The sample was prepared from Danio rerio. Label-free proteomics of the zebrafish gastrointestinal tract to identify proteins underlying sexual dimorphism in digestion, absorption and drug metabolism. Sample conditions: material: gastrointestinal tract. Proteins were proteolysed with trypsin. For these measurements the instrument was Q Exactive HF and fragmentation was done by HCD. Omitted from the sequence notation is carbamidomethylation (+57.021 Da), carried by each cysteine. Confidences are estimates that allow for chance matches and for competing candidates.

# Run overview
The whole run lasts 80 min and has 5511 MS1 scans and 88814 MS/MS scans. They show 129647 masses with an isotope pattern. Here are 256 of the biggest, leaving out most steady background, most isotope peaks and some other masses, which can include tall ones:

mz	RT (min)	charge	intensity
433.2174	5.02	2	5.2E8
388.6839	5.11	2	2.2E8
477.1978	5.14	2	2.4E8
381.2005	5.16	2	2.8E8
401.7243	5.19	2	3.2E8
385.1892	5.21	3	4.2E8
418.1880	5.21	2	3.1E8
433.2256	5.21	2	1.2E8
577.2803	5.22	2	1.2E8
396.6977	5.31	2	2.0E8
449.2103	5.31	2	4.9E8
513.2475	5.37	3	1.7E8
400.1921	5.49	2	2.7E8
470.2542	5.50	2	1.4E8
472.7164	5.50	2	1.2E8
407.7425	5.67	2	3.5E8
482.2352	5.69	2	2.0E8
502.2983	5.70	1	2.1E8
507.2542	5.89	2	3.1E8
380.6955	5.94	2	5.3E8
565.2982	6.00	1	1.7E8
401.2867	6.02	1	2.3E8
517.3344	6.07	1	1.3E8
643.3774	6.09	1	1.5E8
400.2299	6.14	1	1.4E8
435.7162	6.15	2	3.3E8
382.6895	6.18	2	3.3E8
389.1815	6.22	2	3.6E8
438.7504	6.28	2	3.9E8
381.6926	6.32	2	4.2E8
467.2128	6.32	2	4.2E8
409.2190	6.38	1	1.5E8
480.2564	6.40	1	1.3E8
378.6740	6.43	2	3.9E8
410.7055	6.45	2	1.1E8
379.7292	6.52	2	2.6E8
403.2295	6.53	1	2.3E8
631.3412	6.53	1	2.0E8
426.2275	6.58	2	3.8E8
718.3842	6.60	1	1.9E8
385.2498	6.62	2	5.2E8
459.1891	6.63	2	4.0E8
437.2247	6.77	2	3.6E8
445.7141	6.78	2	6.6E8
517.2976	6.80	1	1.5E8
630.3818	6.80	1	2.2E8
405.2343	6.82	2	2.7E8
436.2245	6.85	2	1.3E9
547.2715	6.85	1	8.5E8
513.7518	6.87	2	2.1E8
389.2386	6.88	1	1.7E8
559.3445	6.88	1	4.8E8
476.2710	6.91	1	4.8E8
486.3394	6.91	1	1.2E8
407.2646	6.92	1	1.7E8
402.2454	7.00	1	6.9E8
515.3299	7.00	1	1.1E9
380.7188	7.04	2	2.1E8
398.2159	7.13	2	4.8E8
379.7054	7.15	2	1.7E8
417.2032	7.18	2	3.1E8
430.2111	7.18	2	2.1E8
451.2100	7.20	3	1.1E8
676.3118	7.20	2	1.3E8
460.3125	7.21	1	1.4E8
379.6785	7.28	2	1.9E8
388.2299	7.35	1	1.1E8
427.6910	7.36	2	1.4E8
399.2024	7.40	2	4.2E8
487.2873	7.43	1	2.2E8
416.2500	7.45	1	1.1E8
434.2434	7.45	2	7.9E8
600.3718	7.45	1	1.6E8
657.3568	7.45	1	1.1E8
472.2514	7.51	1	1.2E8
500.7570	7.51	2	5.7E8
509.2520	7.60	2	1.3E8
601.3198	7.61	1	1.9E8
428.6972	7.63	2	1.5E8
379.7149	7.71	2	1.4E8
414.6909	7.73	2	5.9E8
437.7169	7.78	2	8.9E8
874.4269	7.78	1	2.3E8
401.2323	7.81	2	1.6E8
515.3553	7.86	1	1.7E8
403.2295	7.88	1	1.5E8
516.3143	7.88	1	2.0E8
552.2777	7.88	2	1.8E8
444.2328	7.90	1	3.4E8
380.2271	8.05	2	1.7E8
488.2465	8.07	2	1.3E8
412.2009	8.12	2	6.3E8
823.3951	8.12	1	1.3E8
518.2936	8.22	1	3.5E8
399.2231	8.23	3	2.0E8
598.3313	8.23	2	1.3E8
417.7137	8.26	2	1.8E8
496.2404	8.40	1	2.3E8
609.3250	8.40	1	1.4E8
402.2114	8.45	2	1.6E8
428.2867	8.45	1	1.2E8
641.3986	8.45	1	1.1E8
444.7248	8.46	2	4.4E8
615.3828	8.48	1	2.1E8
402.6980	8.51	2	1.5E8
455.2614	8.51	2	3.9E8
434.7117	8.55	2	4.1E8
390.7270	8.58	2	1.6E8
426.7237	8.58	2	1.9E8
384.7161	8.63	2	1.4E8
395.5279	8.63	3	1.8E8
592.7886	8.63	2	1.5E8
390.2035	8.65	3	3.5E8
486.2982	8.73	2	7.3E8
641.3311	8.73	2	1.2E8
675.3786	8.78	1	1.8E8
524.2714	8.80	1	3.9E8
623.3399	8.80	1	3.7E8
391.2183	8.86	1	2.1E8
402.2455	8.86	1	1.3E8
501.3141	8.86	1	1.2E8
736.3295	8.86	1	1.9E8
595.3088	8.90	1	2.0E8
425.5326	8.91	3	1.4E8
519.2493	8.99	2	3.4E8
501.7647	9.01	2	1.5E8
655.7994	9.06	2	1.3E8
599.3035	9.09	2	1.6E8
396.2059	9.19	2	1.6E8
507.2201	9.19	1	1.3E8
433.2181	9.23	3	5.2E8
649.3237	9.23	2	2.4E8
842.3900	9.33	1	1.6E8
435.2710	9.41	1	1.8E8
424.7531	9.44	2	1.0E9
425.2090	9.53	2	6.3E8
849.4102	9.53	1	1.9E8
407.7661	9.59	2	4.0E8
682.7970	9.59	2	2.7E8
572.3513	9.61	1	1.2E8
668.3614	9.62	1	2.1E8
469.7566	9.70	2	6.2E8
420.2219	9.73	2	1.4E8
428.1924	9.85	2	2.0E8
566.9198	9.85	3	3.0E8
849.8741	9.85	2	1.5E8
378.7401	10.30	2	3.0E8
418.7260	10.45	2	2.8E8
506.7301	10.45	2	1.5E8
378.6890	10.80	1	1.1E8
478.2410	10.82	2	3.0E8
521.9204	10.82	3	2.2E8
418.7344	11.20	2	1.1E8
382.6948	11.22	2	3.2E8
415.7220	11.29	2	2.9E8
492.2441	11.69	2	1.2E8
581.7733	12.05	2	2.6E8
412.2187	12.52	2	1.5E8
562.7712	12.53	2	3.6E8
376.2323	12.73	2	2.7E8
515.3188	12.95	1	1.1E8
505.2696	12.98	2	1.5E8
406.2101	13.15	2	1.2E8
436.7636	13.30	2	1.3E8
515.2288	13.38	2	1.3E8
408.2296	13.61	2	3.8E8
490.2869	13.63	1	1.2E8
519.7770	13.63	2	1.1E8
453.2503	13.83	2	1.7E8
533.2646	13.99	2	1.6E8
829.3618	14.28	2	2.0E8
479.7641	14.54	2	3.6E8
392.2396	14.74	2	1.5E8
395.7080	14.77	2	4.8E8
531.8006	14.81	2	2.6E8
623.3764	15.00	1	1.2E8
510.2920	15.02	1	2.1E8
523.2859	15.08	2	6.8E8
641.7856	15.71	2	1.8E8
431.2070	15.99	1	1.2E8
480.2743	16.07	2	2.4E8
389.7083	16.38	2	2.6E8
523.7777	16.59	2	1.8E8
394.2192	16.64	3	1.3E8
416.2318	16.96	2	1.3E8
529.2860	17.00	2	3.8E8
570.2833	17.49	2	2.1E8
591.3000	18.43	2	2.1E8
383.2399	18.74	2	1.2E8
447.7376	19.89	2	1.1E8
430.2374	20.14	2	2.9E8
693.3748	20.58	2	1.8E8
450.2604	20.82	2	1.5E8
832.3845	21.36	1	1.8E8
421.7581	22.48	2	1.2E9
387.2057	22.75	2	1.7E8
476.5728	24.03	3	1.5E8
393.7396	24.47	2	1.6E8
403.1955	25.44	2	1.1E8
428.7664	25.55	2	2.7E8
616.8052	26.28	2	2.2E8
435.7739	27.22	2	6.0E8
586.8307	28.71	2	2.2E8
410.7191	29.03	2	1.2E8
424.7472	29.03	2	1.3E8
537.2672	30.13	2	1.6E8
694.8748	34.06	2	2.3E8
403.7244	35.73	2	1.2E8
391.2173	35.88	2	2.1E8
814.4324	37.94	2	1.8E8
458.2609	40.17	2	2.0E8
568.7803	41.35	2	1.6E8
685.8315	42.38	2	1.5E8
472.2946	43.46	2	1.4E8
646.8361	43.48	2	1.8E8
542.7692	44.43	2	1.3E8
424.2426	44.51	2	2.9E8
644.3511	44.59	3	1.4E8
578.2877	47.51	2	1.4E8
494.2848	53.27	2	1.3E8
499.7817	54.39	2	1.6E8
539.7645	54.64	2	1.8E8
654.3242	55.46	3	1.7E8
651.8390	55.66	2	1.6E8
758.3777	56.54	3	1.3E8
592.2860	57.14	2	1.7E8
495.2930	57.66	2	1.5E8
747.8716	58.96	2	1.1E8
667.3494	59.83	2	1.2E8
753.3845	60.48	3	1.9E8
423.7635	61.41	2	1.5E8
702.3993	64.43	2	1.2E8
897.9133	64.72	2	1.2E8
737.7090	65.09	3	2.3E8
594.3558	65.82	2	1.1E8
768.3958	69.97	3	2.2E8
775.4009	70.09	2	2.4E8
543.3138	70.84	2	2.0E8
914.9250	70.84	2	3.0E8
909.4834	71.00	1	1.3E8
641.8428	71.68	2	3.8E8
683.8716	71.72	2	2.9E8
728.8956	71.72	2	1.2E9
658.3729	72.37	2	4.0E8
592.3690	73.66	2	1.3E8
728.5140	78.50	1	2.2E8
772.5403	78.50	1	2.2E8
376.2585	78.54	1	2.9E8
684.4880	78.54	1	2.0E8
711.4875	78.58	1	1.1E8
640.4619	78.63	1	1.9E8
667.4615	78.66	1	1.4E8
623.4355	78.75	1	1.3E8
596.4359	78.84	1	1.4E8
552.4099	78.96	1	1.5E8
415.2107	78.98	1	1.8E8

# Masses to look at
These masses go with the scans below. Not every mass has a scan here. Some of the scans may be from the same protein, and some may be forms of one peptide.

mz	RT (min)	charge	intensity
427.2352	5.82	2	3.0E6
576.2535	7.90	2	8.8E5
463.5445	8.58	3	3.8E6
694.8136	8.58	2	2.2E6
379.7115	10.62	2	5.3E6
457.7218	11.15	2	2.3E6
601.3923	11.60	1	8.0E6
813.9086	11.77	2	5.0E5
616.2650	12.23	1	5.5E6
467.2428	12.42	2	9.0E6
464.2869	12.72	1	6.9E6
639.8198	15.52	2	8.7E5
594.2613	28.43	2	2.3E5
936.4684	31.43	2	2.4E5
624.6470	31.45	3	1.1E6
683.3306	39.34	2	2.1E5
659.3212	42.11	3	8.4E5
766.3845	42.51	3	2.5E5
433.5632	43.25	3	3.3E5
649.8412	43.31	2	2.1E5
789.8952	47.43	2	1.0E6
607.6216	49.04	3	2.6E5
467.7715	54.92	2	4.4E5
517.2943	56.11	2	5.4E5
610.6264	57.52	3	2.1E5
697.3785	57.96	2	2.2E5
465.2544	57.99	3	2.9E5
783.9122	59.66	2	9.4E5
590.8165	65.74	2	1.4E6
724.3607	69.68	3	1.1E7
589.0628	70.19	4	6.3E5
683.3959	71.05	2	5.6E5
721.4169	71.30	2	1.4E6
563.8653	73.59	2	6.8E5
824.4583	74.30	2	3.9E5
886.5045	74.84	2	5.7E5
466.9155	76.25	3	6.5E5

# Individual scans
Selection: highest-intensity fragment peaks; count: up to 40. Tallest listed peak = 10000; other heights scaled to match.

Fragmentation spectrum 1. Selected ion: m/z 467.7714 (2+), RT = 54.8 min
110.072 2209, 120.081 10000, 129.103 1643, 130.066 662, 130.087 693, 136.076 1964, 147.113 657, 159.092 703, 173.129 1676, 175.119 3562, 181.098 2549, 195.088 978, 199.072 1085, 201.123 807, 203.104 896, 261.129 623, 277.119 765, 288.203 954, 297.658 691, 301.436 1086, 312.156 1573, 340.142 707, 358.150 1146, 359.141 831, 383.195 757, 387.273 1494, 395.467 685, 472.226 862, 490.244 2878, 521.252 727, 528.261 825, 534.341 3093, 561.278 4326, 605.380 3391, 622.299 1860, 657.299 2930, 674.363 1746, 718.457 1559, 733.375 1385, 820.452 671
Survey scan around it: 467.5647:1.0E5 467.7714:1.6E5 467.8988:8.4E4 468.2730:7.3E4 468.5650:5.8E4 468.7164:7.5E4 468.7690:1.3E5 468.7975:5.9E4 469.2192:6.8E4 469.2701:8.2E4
Potential peptides:
- ESLAFVIR (98%)
Fragment matches: 120.081 -> imm(F); 173.129 -> internal SL-28; 175.119 -> y1; 199.072 -> b2-18; 201.123 -> internal SL; 288.203 -> y2; 312.156 -> b3-18; 383.195 -> b4-18; 387.273 -> y3; 534.341 -> y4; 605.380 -> y5; 718.457 -> y6

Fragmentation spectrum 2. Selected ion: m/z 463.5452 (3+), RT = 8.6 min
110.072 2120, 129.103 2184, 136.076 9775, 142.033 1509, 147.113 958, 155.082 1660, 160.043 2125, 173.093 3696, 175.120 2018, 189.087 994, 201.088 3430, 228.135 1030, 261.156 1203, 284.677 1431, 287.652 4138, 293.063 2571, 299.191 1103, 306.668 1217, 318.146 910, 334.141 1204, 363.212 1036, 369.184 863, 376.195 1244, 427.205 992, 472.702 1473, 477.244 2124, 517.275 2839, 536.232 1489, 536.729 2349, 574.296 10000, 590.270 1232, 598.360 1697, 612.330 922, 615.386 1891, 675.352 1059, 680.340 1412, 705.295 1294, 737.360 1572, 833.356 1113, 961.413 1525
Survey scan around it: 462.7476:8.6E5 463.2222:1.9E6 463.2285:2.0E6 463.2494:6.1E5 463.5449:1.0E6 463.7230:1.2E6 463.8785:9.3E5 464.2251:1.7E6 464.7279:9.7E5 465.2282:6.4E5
Potential peptides:
- AEVQQQDYHDR (99%)
Fragment matches: 110.072 -> imm(H); 136.076 -> imm(Y); 173.093 -> a2; 175.120 -> y1; 201.088 -> b2; 427.205 -> y3; 472.702 -> y7-17^2; 536.232 -> y8-18^2; 536.729 -> y8-17^2; 590.270 -> y4; 705.295 -> y5; 833.356 -> y6; 961.413 -> y7

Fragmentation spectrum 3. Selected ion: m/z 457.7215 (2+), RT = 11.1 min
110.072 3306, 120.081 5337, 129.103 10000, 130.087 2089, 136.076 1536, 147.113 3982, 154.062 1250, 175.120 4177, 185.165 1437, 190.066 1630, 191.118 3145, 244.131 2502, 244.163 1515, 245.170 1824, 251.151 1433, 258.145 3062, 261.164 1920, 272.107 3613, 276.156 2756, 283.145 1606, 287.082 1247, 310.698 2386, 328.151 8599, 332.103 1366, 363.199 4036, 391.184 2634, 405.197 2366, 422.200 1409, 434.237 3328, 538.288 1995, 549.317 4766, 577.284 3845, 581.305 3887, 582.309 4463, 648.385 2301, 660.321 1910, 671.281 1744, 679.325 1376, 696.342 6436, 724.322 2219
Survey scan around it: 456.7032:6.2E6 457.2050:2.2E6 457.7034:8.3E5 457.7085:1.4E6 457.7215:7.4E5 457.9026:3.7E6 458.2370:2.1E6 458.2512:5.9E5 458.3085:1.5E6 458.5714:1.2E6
Potential peptides:
- AFDDYKR (99%)
Fragment matches: 120.081 -> imm(F); 136.076 -> imm(Y); 175.120 -> y1; 191.118 -> a2; 422.200 -> y6^2; 581.305 -> y4; 696.342 -> y5
Likely also present: VLHQAVM[Oxidation]SVDEK, charge 3, m/z 457.90; its peaks: 147.113 -> y1; 276.156 -> y2; 391.184 -> y3; 549.317 -> b5; 577.284 -> y5; 648.385 -> b6; 724.322 -> y6

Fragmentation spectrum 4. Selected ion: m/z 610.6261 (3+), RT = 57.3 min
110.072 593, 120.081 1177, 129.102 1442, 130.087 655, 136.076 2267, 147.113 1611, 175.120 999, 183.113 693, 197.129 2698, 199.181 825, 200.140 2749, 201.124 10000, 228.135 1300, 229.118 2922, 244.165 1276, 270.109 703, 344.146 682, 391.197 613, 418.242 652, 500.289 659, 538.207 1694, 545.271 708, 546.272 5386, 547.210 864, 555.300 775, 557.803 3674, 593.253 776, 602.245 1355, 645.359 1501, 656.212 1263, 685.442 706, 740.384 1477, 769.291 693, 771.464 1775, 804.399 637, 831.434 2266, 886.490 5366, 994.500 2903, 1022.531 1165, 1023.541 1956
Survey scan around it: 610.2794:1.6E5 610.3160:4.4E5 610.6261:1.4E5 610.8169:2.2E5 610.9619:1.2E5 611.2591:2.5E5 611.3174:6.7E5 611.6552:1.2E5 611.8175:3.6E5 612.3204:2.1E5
Potential peptides:
- GTECVELCNVLHGSVR (90%)
Fragment matches: 110.072 -> imm(H); 175.120 -> y1; 270.109 -> b3-18; 418.242 -> y4; 547.210 -> b5; 555.300 -> y5
Likely also present: NLYWADAQLK, charge 2, m/z 611.32; its peaks: 147.113 -> y1; 228.135 -> b2; 391.197 -> b3; 645.359 -> y6; 831.434 -> y7; 994.500 -> y8

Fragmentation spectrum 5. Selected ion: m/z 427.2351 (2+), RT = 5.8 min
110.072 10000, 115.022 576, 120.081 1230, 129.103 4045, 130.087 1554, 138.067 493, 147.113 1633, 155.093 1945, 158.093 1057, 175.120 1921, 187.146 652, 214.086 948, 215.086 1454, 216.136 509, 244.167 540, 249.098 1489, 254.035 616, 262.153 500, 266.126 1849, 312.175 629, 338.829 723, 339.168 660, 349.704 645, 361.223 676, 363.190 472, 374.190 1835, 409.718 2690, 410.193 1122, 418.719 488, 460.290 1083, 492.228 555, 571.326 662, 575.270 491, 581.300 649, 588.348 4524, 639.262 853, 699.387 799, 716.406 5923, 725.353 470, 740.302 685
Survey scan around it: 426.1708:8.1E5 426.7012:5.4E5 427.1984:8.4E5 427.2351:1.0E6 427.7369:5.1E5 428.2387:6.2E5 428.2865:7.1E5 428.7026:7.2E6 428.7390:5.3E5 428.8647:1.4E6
Potential peptides:
- HQQVVSR (99%)
Fragment matches: 110.072 -> imm(H); 158.093 -> y1-17; 175.120 -> y1; 249.098 -> b2-17; 262.153 -> y2; 266.126 -> b2; 349.704 -> y6-18^2; 361.223 -> y3; 418.719 -> p-17^2; 460.290 -> y4; 571.326 -> y5-17; 588.348 -> y5; 699.387 -> y6-17; 716.406 -> y6

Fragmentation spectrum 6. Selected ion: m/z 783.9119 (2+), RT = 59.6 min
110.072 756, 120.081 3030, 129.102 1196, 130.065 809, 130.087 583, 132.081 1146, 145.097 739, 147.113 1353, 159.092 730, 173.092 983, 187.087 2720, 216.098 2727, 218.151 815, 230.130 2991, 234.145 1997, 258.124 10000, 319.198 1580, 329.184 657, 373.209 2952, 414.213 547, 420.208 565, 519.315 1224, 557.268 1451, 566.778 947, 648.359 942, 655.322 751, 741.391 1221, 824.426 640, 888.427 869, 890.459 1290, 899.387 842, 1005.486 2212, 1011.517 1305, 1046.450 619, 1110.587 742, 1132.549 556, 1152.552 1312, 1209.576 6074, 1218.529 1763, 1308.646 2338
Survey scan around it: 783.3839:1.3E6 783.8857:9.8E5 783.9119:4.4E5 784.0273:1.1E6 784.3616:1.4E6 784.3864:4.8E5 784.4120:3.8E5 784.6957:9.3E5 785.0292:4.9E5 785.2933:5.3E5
Potential peptides:
- TNIQVFQTYVPEK (99%)
Fragment matches: 120.081 -> imm(F); 129.102 -> y1-18; 130.087 -> y1-17; 147.113 -> y1; 216.098 -> b2; 329.184 -> b3; 373.209 -> y3; 1011.517 -> y8; 1110.587 -> y9
Likely also present: AWVGFDNQESITAK, charge 2, m/z 783.38; its peaks: 218.151 -> y2; 258.124 -> b2; 319.198 -> y3; 414.213 -> b4; 519.315 -> y5; 648.359 -> y6; 890.459 -> y8; 1005.486 -> y9; 1152.552 -> y10; 1209.576 -> y11; 1308.646 -> y12

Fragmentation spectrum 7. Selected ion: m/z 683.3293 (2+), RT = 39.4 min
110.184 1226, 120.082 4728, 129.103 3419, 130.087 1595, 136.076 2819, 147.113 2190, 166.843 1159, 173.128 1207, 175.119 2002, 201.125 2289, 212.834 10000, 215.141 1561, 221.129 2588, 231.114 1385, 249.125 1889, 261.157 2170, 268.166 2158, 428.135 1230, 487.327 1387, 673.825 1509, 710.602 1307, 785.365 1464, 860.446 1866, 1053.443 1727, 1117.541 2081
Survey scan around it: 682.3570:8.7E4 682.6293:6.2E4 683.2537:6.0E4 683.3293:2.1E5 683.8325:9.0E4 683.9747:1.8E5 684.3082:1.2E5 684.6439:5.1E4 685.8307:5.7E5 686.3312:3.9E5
Potential peptides:
- FTEQEEDILNK (90%)
Fragment matches: 120.082 -> imm(F); 129.103 -> y1-18; 130.087 -> y1-17; 147.113 -> y1; 221.129 -> a2; 231.114 -> b2-18; 249.125 -> b2; 261.157 -> y2; 487.327 -> y4; 860.446 -> y7; 1117.541 -> y9

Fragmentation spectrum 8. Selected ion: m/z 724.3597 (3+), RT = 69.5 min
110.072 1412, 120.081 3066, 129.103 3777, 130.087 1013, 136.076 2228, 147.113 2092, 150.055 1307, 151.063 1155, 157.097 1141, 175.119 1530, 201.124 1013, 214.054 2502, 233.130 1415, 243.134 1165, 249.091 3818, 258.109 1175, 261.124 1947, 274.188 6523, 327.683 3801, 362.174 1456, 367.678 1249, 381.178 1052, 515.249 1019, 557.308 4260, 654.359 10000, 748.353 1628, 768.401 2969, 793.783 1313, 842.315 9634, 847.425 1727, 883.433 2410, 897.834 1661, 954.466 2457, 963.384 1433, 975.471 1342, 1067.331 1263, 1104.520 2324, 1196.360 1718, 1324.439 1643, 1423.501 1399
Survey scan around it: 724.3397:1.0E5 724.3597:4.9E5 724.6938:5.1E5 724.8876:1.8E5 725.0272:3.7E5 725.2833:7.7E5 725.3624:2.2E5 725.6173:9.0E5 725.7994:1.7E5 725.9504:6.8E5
Potential peptides:
- LKDEDFVQELADNPPADVR (98%)
Fragment matches: 120.081 -> imm(F); 175.119 -> y1; 243.134 -> internal EL; 258.109 -> internal QE; 274.188 -> y2; 327.683 -> y6^2; 362.174 -> internal DFV; 381.178 -> internal PPAD; 557.308 -> y5; 654.359 -> y6; 748.353 -> b6; 768.401 -> y7; 847.425 -> b7; 883.433 -> y8; 954.466 -> y9; 1104.520 -> b9

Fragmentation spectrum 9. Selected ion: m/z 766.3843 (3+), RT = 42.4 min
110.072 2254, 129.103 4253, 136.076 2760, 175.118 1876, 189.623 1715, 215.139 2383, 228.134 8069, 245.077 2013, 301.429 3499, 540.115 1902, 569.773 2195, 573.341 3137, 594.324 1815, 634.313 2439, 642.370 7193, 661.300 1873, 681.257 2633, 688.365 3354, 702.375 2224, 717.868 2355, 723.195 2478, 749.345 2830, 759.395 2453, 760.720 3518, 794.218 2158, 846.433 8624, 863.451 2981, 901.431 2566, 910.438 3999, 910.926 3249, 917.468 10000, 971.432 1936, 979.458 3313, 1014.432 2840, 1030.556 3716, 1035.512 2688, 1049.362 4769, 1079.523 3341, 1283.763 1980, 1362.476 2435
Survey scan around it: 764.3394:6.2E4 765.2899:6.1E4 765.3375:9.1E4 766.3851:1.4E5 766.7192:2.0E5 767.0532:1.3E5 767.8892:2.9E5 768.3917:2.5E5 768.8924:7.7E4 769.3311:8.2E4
Potential peptides:
- VQIHTGSDGKDELASADVELGR (90%)
Fragment matches: 110.072 -> imm(H); 175.118 -> y1; 228.134 -> b2; 245.077 -> internal DE; 569.773 -> b11^2; 573.341 -> y5; 688.365 -> y6; 759.395 -> y7; 760.720 -> p-17^3; 846.433 -> y8; 901.431 -> y18-18^2; 910.438 -> y18^2; 917.468 -> y9; 1030.556 -> y10; 1035.512 -> y20^2

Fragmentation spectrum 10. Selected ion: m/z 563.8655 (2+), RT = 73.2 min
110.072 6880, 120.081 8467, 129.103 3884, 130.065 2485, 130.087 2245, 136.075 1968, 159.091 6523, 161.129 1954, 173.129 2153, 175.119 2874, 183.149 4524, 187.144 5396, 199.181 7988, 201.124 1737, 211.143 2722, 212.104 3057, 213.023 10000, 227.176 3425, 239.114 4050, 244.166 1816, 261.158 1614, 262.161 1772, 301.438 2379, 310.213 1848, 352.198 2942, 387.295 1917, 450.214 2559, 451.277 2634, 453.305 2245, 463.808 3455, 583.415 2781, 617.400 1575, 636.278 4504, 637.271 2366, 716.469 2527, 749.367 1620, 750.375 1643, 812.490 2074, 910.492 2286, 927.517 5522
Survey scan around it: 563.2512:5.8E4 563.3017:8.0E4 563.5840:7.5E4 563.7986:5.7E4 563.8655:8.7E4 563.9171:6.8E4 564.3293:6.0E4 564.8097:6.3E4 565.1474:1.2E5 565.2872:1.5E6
Potential peptides:
- LSPIVILFPK (70%)
Fragment matches: 120.081 -> imm(F); 129.103 -> y1-18; 130.087 -> y1-17; 173.129 -> a2; 201.124 -> b2; 244.166 -> y2; 463.808 -> y8^2; 617.400 -> y5; 716.469 -> y6

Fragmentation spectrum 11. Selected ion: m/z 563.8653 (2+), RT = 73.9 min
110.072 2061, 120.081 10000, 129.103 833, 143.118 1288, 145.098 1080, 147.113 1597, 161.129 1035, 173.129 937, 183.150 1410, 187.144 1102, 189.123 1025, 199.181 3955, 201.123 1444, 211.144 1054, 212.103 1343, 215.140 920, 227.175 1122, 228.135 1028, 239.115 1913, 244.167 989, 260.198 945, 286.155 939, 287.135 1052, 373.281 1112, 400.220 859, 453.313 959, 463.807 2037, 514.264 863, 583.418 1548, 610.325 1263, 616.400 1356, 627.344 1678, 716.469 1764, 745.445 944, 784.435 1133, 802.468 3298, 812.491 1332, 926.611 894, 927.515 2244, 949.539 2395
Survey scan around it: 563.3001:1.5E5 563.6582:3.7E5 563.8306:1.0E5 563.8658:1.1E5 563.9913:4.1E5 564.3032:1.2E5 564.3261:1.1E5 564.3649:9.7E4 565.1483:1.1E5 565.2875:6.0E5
Potential peptides:
- LSPIVILFPK (60%)
Fragment matches: 120.081 -> imm(F); 129.103 -> y1-18; 147.113 -> y1; 173.129 -> a2; 201.123 -> b2; 244.167 -> y2; 463.807 -> y8^2; 716.469 -> y6; 926.611 -> y8
Likely also present: TANINLLFGEGSVILK, charge 3, m/z 563.66; its peaks: 260.198 -> y2; 287.135 -> b3; 373.281 -> y3; 400.220 -> b4; 514.264 -> b5; 616.400 -> y6; 627.344 -> b6; 745.445 -> y7; 802.468 -> y8; 949.539 -> y9

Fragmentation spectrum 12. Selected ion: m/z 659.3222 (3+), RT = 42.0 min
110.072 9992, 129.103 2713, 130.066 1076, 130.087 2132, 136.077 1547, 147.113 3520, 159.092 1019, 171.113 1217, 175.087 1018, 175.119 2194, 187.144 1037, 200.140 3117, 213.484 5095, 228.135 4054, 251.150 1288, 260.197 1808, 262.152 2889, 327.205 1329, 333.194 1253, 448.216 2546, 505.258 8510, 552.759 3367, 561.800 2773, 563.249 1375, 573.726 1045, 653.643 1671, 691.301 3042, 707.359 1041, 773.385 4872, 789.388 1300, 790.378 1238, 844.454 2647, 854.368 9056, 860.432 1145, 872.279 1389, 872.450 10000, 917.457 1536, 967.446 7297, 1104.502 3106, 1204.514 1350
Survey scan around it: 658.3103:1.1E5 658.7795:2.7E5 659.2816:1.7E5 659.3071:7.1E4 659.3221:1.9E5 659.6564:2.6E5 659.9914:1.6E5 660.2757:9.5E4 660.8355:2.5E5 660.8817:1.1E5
Potential peptides:
- RADSETLVHLYQDGESR (99%)
Fragment matches: 110.072 -> imm(H); 136.077 -> imm(Y); 175.119 -> y1; 251.150 -> internal HL; 262.152 -> y2; 448.216 -> y4; 505.258 -> b9^2; 552.759 -> y9^2; 561.800 -> b10^2; 563.249 -> y5; 653.643 -> p-17^3; 691.301 -> y6; 707.359 -> b12^2; 773.385 -> b7; 844.454 -> a8; 854.368 -> y7; 872.450 -> b8; 967.446 -> y8; 1104.502 -> y9

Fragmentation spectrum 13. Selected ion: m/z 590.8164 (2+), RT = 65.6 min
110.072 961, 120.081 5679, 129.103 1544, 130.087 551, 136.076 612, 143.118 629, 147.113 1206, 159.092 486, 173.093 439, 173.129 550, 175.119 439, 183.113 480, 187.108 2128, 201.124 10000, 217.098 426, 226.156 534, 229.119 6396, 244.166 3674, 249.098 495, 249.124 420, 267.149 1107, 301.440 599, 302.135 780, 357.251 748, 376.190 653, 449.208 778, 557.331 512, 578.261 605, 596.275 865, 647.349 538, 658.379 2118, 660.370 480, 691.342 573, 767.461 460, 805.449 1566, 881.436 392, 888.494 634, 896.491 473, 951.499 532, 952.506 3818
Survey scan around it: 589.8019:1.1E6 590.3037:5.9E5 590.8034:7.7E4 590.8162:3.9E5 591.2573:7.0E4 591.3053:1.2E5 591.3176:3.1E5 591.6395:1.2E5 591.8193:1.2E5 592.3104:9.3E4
Potential peptides:
- VEFFTAEIPK (99%)
Fragment matches: 120.081 -> imm(F); 129.103 -> y1-18; 130.087 -> y1-17; 147.113 -> y1; 173.093 -> internal TA; 201.124 -> a2; 226.156 -> y2-18; 229.119 -> b2; 244.166 -> y2; 249.124 -> internal FT; 302.135 -> internal TAE; 357.251 -> y3; 376.190 -> b3; 557.331 -> y5; 658.379 -> y6; 805.449 -> y7

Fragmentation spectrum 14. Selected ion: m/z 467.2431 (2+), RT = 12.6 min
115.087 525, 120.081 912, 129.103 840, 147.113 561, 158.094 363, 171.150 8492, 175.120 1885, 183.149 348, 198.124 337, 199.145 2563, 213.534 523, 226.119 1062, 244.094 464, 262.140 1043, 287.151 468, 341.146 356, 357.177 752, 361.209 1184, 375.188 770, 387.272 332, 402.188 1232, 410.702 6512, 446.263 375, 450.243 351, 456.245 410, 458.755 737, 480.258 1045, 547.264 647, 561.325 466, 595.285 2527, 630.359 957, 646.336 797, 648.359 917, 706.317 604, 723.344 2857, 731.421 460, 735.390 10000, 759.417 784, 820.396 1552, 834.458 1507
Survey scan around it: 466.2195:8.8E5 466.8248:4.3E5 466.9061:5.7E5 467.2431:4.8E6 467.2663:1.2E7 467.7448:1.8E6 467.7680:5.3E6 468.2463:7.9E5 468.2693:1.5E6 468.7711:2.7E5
Potential peptides:
- IPQDAAYR (99%)
Fragment matches: 158.094 -> y1-17; 175.120 -> y1; 183.149 -> a2; 341.146 -> internal PQD; 402.188 -> y7-17^2; 410.702 -> y7^2; 480.258 -> y4; 595.285 -> y5; 706.317 -> y6-17; 723.344 -> y6; 820.396 -> y7

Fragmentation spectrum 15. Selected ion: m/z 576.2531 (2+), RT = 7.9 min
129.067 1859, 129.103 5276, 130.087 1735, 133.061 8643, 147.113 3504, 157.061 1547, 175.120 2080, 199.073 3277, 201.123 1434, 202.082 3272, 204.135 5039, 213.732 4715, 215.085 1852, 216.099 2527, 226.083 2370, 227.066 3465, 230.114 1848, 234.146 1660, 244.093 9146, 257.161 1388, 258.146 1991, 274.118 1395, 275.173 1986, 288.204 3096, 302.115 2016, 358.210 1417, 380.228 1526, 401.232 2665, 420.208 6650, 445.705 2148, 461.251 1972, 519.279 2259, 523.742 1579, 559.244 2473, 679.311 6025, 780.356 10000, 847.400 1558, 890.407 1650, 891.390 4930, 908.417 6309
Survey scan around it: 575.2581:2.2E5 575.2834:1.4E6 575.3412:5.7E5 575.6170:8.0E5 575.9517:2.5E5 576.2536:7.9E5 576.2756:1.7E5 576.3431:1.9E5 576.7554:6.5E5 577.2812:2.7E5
Potential peptides:
- DQQTCVSEGK (99%)
Fragment matches: 129.103 -> y1-18; 130.087 -> y1-17; 147.113 -> y1; 204.135 -> y2; 216.099 -> a2; 226.083 -> b2-18; 227.066 -> b2-17; 230.114 -> internal QT; 244.093 -> b2; 420.208 -> y4; 445.705 -> y8-18^2; 519.279 -> y5; 679.311 -> y6; 780.356 -> y7; 890.407 -> y8-18; 891.390 -> y8-17; 908.417 -> y8

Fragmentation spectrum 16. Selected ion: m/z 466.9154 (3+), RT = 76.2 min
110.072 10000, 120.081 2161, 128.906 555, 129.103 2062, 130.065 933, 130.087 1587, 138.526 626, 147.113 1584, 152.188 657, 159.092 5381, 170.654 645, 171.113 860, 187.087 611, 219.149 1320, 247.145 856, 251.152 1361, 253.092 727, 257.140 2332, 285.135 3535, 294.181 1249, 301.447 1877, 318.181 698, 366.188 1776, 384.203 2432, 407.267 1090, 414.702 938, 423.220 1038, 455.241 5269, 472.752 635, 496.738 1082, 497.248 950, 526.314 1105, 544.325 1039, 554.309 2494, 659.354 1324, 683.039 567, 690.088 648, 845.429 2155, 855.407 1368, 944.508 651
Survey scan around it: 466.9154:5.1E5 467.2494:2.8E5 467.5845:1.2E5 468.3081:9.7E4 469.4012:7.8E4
Potential peptides:
- HFVAVWDHLFK (99%)
Fragment matches: 110.072 -> imm(H); 120.081 -> imm(F); 129.103 -> y1-18; 130.087 -> y1-17; 147.113 -> y1; 159.092 -> imm(W); 171.113 -> internal VA; 219.149 -> internal FV-28; 247.145 -> internal FV; 251.152 -> internal HL; 253.092 -> internal DH; 257.140 -> a2; 285.135 -> b2; 294.181 -> y2; 318.181 -> internal FVA; 366.188 -> b3-18; 384.203 -> b3; 407.267 -> y3; 414.702 -> y6-17^2; 423.220 -> y6^2; 455.241 -> b4; 472.752 -> y7^2; 496.738 -> b8^2; 526.314 -> y4-18; 544.325 -> y4; 554.309 -> b5; 659.354 -> y5; 845.429 -> y6; 855.407 -> b7; 944.508 -> y7

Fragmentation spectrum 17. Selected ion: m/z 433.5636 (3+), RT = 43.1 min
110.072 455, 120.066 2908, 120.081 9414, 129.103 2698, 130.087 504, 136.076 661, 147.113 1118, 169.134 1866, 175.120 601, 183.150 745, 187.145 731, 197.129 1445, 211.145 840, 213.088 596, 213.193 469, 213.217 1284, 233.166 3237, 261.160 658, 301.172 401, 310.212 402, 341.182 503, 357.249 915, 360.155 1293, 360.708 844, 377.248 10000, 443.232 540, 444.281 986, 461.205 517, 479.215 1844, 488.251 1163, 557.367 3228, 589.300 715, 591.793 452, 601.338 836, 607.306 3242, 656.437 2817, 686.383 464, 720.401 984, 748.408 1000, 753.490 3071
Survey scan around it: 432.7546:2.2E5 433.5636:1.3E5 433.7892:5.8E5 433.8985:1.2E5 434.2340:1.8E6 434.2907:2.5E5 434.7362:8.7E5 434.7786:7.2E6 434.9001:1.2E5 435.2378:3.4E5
Potential peptides:
- VQWAQHFINR (90%)
Fragment matches: 110.072 -> imm(H); 120.081 -> imm(F); 175.120 -> y1; 443.232 -> y7^2; 591.793 -> y9-17^2; 686.383 -> y5

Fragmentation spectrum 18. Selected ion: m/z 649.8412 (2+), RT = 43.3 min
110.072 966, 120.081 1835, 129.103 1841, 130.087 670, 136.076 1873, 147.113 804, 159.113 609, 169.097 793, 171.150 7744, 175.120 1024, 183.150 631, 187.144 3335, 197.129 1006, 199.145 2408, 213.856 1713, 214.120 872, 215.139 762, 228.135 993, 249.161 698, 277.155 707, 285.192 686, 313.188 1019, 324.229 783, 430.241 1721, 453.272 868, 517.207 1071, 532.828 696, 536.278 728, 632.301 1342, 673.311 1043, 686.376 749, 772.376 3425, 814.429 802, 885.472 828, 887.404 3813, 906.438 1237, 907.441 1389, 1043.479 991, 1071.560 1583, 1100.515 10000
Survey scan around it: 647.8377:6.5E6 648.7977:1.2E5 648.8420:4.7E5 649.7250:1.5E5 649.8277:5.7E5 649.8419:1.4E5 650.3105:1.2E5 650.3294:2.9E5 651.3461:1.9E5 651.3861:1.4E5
Potential peptides:
- VQWAQHFINR (90%)
Fragment matches: 110.072 -> imm(H); 120.081 -> imm(F); 175.120 -> y1; 228.135 -> b2; 536.278 -> y8^2; 686.376 -> y5; 814.429 -> y6; 885.472 -> y7; 1071.560 -> y8

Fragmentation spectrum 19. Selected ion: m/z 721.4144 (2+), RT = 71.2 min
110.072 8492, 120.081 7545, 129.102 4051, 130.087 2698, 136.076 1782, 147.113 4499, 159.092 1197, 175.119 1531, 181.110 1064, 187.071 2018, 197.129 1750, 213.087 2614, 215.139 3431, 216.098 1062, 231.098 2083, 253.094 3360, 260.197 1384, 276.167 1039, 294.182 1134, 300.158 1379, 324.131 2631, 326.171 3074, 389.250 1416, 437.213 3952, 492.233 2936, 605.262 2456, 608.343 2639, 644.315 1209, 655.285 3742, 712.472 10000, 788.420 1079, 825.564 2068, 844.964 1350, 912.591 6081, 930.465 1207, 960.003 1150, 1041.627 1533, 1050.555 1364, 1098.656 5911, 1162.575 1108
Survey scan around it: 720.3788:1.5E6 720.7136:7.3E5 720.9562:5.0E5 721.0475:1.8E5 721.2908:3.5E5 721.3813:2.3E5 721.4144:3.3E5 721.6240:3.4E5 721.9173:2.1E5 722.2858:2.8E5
Potential peptides:
- ETLGESLPLIITR (99%)
Fragment matches: 175.119 -> y1; 213.087 -> b2-18; 231.098 -> b2; 276.167 -> y2; 300.158 -> internal LGE; 326.171 -> b3-18; 389.250 -> y3; 712.472 -> y6; 825.564 -> y7; 912.591 -> y8; 1041.627 -> y9; 1098.656 -> y10

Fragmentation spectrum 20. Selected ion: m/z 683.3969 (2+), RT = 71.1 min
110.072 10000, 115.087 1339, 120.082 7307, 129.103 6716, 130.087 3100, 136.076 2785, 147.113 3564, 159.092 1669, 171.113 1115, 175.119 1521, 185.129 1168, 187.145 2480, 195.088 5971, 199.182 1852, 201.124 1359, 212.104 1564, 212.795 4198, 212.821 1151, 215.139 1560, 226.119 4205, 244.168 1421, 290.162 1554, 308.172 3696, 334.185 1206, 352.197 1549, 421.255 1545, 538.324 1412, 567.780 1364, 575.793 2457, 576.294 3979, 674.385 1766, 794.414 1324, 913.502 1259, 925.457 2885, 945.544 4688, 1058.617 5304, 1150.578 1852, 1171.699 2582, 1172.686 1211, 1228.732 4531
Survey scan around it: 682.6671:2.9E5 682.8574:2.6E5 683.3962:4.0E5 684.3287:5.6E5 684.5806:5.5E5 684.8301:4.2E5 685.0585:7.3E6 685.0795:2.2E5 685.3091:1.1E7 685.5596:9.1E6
Potential peptides:
- HGILSIEQLISR (90%)
Fragment matches: 110.072 -> imm(H); 175.119 -> y1; 195.088 -> b2; 290.162 -> b3-18; 308.172 -> b3; 421.255 -> b4; 674.385 -> p-18^2; 945.544 -> y8; 1058.617 -> y9; 1171.699 -> y10; 1228.732 -> y11

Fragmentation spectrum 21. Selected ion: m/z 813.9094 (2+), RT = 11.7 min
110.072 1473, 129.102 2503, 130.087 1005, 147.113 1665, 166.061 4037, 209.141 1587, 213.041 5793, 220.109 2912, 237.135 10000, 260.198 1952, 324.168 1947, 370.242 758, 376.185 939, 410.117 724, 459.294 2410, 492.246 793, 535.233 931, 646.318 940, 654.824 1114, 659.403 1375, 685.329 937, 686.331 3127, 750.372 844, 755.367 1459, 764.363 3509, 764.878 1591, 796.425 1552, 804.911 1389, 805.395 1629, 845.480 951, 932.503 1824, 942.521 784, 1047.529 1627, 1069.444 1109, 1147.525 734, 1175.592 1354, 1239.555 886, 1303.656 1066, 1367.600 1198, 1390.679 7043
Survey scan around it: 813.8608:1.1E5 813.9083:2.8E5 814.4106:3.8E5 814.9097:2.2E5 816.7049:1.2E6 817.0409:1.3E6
Potential peptides:
- VHSQQDSGETVAQIK (99%)
Fragment matches: 110.072 -> imm(H); 129.102 -> y1-18; 130.087 -> y1-17; 147.113 -> y1; 209.141 -> a2; 237.135 -> b2; 260.198 -> y2; 324.168 -> b3; 459.294 -> y4; 535.233 -> b10^2; 659.403 -> y6; 755.367 -> y14-18^2; 764.363 -> y14^2; 804.911 -> p-18^2; 805.395 -> p-17^2; 845.480 -> y8; 932.503 -> y9; 1047.529 -> y10; 1069.444 -> b10; 1175.592 -> y11; 1239.555 -> b12; 1303.656 -> y12; 1367.600 -> b13; 1390.679 -> y13

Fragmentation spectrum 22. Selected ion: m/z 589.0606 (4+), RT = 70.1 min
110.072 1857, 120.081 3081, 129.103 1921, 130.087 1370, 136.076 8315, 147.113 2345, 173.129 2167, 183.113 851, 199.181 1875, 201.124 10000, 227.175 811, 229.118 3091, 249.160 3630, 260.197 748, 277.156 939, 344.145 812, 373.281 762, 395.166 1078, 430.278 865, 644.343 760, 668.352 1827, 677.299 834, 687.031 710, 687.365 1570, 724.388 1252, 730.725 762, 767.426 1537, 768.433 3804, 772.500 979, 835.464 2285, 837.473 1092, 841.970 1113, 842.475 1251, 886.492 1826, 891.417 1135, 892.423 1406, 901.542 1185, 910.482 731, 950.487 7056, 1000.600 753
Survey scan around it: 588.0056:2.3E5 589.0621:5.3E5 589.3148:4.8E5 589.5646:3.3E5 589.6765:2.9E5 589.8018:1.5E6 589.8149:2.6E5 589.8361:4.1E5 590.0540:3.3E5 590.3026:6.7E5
Potential peptides:
- YLEQHFPQLNVENRPDILK (90%)
Fragment matches: 110.072 -> imm(H); 120.081 -> imm(F); 129.103 -> y1-18; 130.087 -> y1-17; 136.076 -> imm(Y); 147.113 -> y1; 249.160 -> a2; 260.197 -> y2; 277.156 -> b2; 373.281 -> y3; 395.166 -> internal EQH; 730.725 -> y18^3; 768.433 -> y13^2; 841.970 -> y14^2; 842.475 -> y14^2 13C
Likely also present: HVVFGQVVEGLDVIKK, charge 3, m/z 589.68; its peaks: 668.352 -> b6; 767.426 -> b7; 901.542 -> y8; 1000.600 -> y9

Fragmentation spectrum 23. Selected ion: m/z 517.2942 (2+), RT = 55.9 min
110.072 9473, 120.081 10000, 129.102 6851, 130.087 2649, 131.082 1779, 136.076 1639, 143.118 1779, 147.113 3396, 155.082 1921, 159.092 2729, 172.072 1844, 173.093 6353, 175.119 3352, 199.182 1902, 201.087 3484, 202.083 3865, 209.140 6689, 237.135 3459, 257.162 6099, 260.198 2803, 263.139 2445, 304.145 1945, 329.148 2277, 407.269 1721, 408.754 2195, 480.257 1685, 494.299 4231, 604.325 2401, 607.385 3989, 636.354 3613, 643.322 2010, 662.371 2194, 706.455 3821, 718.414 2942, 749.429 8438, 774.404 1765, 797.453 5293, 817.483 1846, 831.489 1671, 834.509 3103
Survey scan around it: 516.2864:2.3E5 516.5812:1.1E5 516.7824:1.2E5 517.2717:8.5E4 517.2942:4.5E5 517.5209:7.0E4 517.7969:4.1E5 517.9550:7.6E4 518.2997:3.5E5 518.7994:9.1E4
Potential peptides:
- HVSFVGFLK (98%)
Fragment matches: 110.072 -> imm(H); 120.081 -> imm(F); 129.102 -> y1-18; 130.087 -> y1-17; 147.113 -> y1; 209.140 -> a2; 237.135 -> b2; 260.198 -> y2; 407.269 -> y3; 774.404 -> b7; 797.453 -> y7

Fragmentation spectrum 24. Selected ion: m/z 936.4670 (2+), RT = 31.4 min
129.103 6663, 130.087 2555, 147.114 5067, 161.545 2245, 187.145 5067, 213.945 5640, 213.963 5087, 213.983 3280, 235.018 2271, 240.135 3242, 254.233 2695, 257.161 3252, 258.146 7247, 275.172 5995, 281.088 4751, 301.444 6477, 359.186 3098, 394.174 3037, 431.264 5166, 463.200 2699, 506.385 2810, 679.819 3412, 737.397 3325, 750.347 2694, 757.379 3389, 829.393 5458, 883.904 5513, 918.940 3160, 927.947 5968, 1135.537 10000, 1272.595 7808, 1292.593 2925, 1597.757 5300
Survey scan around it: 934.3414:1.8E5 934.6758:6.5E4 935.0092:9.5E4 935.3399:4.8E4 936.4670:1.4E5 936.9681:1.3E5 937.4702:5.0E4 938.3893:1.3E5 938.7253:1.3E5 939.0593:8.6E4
Potential peptides:
- TLGSLQHGQFNEEGVQK (90%)
Fragment matches: 129.103 -> y1-18; 130.087 -> y1-17; 147.114 -> y1; 187.145 -> a2; 257.161 -> y2-18; 258.146 -> y2-17; 275.172 -> y2; 359.186 -> b4; 431.264 -> y4; 737.397 -> b7; 757.379 -> y13^2; 829.393 -> y15^2; 927.947 -> p-17^2; 1135.537 -> y10; 1272.595 -> y11; 1597.757 -> b15

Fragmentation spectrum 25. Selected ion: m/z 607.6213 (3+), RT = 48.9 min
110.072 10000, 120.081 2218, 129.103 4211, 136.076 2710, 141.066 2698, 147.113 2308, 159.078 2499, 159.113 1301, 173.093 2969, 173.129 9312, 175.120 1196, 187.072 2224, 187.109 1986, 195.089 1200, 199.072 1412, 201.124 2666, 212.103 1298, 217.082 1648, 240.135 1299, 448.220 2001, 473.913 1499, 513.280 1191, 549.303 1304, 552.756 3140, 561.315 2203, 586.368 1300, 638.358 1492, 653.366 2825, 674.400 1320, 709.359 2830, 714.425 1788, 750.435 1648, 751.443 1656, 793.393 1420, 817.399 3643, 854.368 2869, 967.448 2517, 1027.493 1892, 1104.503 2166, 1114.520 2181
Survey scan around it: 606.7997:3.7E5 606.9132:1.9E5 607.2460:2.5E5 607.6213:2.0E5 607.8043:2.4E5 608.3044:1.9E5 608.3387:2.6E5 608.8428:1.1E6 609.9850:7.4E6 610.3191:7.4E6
Potential peptides:
- ADSETLVHLYQDGESR as its M+1 isotope (90%)
Fragment matches: 110.072 -> imm(H); 136.076 -> imm(Y); 159.078 -> a2; 175.120 -> y1; 187.072 -> b2; 448.220 -> y4; 552.756 -> y9^2; 709.359 -> y12^2; 817.399 -> y14^2; 854.368 -> y7; 967.448 -> y8; 1104.503 -> y9

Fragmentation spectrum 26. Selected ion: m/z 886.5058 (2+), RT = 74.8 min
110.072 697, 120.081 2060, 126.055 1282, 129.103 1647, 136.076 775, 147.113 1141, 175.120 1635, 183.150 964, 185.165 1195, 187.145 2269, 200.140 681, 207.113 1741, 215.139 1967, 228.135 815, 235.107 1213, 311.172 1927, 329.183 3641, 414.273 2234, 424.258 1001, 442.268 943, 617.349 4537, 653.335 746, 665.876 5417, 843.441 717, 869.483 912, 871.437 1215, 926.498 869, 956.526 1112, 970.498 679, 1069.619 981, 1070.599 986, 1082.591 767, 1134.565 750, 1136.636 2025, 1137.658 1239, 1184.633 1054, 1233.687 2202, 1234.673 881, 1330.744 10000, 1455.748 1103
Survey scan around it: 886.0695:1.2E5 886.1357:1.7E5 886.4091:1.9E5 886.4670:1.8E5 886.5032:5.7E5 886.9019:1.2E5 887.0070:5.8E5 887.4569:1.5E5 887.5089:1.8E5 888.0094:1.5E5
Potential peptides:
- TLGGIPPPIYFGALIDK (90%)
Fragment matches: 120.081 -> imm(F); 129.103 -> y1-18; 136.076 -> imm(Y); 147.113 -> y1; 187.145 -> a2; 215.139 -> b2; 228.135 -> internal LGG; 311.172 -> b4-18; 329.183 -> b4; 414.273 -> a5; 424.258 -> b5-18; 442.268 -> b5; 617.349 -> y11^2; 665.876 -> y12^2; 926.498 -> y8; 1136.636 -> y10; 1233.687 -> y11; 1330.744 -> y12

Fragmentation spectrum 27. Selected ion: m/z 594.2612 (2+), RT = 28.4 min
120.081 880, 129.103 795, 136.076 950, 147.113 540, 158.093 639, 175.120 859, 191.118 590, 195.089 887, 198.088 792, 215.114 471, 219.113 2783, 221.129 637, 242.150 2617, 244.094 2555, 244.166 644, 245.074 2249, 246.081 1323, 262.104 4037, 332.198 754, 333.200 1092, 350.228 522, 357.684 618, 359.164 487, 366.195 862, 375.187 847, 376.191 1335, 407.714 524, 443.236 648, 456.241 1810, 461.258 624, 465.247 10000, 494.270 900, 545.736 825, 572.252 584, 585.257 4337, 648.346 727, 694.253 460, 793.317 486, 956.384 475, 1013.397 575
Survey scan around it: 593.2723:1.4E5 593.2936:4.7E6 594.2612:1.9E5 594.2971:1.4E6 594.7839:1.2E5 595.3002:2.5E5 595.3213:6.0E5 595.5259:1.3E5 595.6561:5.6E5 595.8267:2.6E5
Potential peptides: not identified

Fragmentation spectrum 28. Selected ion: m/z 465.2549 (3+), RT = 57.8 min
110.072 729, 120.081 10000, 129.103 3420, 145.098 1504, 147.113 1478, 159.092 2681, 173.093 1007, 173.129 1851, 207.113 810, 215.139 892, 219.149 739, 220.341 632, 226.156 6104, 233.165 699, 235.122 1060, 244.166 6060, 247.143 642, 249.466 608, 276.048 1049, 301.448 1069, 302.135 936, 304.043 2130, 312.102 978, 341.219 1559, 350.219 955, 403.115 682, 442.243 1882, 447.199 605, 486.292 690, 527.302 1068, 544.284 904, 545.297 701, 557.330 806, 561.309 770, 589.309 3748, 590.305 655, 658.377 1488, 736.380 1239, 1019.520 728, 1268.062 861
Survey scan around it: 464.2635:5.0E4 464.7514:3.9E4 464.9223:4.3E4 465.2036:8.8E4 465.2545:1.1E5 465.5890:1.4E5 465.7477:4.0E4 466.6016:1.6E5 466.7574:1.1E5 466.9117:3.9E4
Relative to scan 13, the neutral mass is about 213.12 Da heavier. Recurring here: scan 13's y1, y2, y5 and y6. Shifted by that mass: scan 13's b2 to 442.243 (b4 here), b3 to 589.309 (b5 here).
Potential peptides:
- GRVEFFTAEIPK (99%)
Fragment matches: 120.081 -> imm(F); 129.103 -> y1-18; 145.098 -> internal TA-28; 147.113 -> y1; 173.093 -> internal TA; 226.156 -> y2-18; 244.166 -> y2; 302.135 -> internal TAE; 442.243 -> b4; 486.292 -> y4; 557.330 -> y5; 589.309 -> b5; 658.377 -> y6; 736.380 -> b6

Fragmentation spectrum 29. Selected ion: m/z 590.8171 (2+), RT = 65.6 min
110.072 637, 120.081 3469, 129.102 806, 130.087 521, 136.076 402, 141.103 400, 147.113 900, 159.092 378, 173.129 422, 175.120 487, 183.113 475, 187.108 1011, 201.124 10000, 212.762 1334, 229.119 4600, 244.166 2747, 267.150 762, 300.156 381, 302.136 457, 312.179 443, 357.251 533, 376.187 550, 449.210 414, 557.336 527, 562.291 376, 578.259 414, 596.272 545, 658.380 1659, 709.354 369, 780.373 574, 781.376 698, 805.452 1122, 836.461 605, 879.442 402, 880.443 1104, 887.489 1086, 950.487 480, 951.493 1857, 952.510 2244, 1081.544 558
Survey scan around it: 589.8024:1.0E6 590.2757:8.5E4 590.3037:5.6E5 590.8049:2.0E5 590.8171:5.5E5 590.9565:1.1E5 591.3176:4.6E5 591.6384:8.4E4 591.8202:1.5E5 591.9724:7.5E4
The same precursor as scan 13 and at about the same time. Recurring here: scan 13's b2, b3, y1, y2, y3, y5, y6 and y7.
Potential peptides:
- VEFFTAEIPK (99%)
Fragment matches: 120.081 -> imm(F); 129.102 -> y1-18; 130.087 -> y1-17; 147.113 -> y1; 201.124 -> a2; 229.119 -> b2; 244.166 -> y2; 302.136 -> internal TAE; 357.251 -> y3; 376.187 -> b3; 557.336 -> y5; 658.380 -> y6; 805.452 -> y7; 952.510 -> y8

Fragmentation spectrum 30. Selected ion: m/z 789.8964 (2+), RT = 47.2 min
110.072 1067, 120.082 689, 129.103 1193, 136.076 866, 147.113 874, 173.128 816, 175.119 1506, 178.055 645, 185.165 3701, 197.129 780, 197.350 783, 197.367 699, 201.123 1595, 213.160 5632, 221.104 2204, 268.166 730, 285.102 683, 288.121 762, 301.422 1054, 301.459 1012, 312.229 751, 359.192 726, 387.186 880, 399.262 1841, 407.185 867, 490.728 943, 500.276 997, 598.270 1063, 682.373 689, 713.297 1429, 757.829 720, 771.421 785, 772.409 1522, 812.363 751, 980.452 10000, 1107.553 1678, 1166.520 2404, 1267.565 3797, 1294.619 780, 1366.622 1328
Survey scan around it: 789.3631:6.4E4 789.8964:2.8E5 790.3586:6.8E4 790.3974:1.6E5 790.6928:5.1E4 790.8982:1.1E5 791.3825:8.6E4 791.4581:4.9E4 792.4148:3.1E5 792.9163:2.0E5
Potential peptides:
- VLVTGEPAVDCSGFK (99%)
Fragment matches: 120.082 -> imm(F); 129.103 -> y1-18; 147.113 -> y1; 173.128 -> internal VT-28; 185.165 -> a2; 201.123 -> internal VT; 213.160 -> b2; 268.166 -> internal PAV; 288.121 -> internal TGE; 312.229 -> b3; 387.186 -> internal VTGE; 490.728 -> y9^2; 598.270 -> y5; 713.297 -> y6; 812.363 -> y7; 980.452 -> y9; 1166.520 -> y11; 1267.565 -> y12; 1366.622 -> y13

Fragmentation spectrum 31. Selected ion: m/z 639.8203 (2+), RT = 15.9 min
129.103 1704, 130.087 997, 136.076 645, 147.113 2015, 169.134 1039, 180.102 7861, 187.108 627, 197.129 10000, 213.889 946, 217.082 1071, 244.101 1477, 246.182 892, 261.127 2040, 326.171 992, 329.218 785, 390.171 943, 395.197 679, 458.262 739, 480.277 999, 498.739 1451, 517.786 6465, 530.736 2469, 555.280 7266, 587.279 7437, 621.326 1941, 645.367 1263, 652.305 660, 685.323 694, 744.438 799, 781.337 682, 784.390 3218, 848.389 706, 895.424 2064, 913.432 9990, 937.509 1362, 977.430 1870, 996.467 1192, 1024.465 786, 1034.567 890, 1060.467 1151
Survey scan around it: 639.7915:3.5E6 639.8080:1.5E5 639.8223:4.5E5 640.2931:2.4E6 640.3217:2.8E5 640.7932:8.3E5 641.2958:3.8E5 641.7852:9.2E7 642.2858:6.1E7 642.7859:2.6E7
Potential peptides: unassigned

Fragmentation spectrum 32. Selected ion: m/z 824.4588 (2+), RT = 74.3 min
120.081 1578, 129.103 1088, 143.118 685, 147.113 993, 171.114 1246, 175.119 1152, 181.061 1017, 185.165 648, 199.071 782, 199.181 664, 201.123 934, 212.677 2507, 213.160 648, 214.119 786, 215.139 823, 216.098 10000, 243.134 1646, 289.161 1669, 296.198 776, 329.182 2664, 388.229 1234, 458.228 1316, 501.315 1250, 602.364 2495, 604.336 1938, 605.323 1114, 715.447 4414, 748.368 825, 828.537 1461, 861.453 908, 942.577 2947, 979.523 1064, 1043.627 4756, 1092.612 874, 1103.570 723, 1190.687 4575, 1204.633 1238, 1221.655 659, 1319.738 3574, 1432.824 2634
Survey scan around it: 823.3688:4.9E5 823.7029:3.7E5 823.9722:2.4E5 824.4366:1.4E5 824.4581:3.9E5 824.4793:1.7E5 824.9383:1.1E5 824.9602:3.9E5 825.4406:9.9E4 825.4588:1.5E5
Potential peptides:
- SQLEFTNILTLVNR (99%)
Fragment matches: 120.081 -> imm(F); 175.119 -> y1; 185.165 -> internal LV-28; 199.071 -> b2-17; 213.160 -> internal LV; 214.119 -> internal VN; 215.139 -> internal LT; 216.098 -> b2; 243.134 -> internal LE; 289.161 -> y2; 329.182 -> b3; 388.229 -> y3; 458.228 -> b4; 501.315 -> y4; 602.364 -> y5; 715.447 -> y6; 828.537 -> y7; 942.577 -> y8; 1043.627 -> y9; 1190.687 -> y10; 1319.738 -> y11; 1432.824 -> y12

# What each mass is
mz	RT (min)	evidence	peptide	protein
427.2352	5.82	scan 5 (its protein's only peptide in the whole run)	HQQVVSR	nherf1a (rests on one peptide)
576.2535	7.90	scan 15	DQQTCVSEGK	erbb2
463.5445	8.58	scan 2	AEVQQQDYHDR	Uncharacterized protein isoform X1 (A0AC58J166)
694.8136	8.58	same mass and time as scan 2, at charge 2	AEVQQQDYHDR	Uncharacterized protein isoform X1 (A0AC58J166)
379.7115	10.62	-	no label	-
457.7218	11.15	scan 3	AFDDYKR	casp6a
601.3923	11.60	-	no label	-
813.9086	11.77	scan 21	VHSQQDSGETVAQIK	Uncharacterized protein isoform X1 (A0AC58J166)
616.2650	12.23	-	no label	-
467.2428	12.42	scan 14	IPQDAAYR	ndufa5
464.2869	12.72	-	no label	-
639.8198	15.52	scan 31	no label	-
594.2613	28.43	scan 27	no label	-
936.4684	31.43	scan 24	TLGSLQHGQFNEEGVQK	mgat4c
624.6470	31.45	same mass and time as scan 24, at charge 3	TLGSLQHGQFNEEGVQK	mgat4c
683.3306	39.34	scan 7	FTEQEEDILNK	Uncharacterized protein LOC553486 (Q0V951)
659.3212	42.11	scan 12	RADSETLVHLYQDGESR	Uncharacterized protein isoform X1 (A0AC58J166)
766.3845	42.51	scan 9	VQIHTGSDGKDELASADVELGR	mgat4c
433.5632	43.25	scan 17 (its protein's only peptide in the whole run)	VQWAQHFINR	gstz1 (rests on one peptide)
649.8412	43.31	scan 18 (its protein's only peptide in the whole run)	VQWAQHFINR	gstz1 (rests on one peptide)
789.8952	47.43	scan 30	VLVTGEPAVDCSGFK	mgat4c
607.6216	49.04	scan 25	ADSETLVHLYQDGESR as its M+1 isotope	Uncharacterized protein isoform X1 (A0AC58J166)
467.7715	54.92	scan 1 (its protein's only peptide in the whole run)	ESLAFVIR	pes (rests on one peptide)
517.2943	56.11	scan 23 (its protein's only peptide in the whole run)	HVSFVGFLK	tmem222a (rests on one peptide)
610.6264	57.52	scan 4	GTECVELCNVLHGSVR	erbb2
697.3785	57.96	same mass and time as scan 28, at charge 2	GRVEFFTAEIPK	Uncharacterized protein isoform X1 (A0AC58J166)
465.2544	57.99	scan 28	GRVEFFTAEIPK	Uncharacterized protein isoform X1 (A0AC58J166)
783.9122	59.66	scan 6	TNIQVFQTYVPEK	mgat4c
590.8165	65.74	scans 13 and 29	VEFFTAEIPK	Uncharacterized protein isoform X1 (A0AC58J166)
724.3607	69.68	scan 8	LKDEDFVQELADNPPADVR	mgat4c
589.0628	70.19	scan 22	YLEQHFPQLNVENRPDILK	hp1bp3
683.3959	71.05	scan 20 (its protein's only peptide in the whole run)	HGILSIEQLISR	si:ch73-390b10.2 (rests on one peptide)
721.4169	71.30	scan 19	ETLGESLPLIITR	hp1bp3
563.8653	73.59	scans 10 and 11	LSPIVILFPK (uncertain)	cyp27a3, if the peptide is right
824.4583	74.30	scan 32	SQLEFTNILTLVNR	a variant or close relative of casp6a
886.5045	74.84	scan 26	TLGGIPPPIYFGALIDK	slco1d1
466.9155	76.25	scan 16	HFVAVWDHLFK	cyp27a3

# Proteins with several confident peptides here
- Scans 2, 12, 13, 21, 25, 28 and 29: 6 peptides of Uncharacterized protein isoform X1 (LOC564237, A0AC58J166). These scans cover residues 245-255, 287-301, 373-384 and 855-871 of its 1571 residues.
- Scans 3 and 32: 2 peptides of Caspase-6 (casp6a, Q52KK6) or of its close relatives.
- Scans 4 and 15: 2 peptides of Receptor protein-tyrosine kinase (erbb2, Q5EBY4). These scans cover residues 496-505 and 533-548 of its 1275 residues.
- Scans 6, 8, 9, 24 and 30: 5 peptides of Alpha-1,3-mannosyl-glycoprotein 4-beta-N-acetylglucosaminyltransferase C (mgat4c, Q5U3T0). These scans cover residues 299-330 and 364-417 of its 454 residues.
- Scans 19 and 22: 2 peptides of Heterochromatin protein 1-binding protein 3 (hp1bp3, A0A8M2BGP7). These scans cover residues 221-233 and 248-266 of its 545 residues.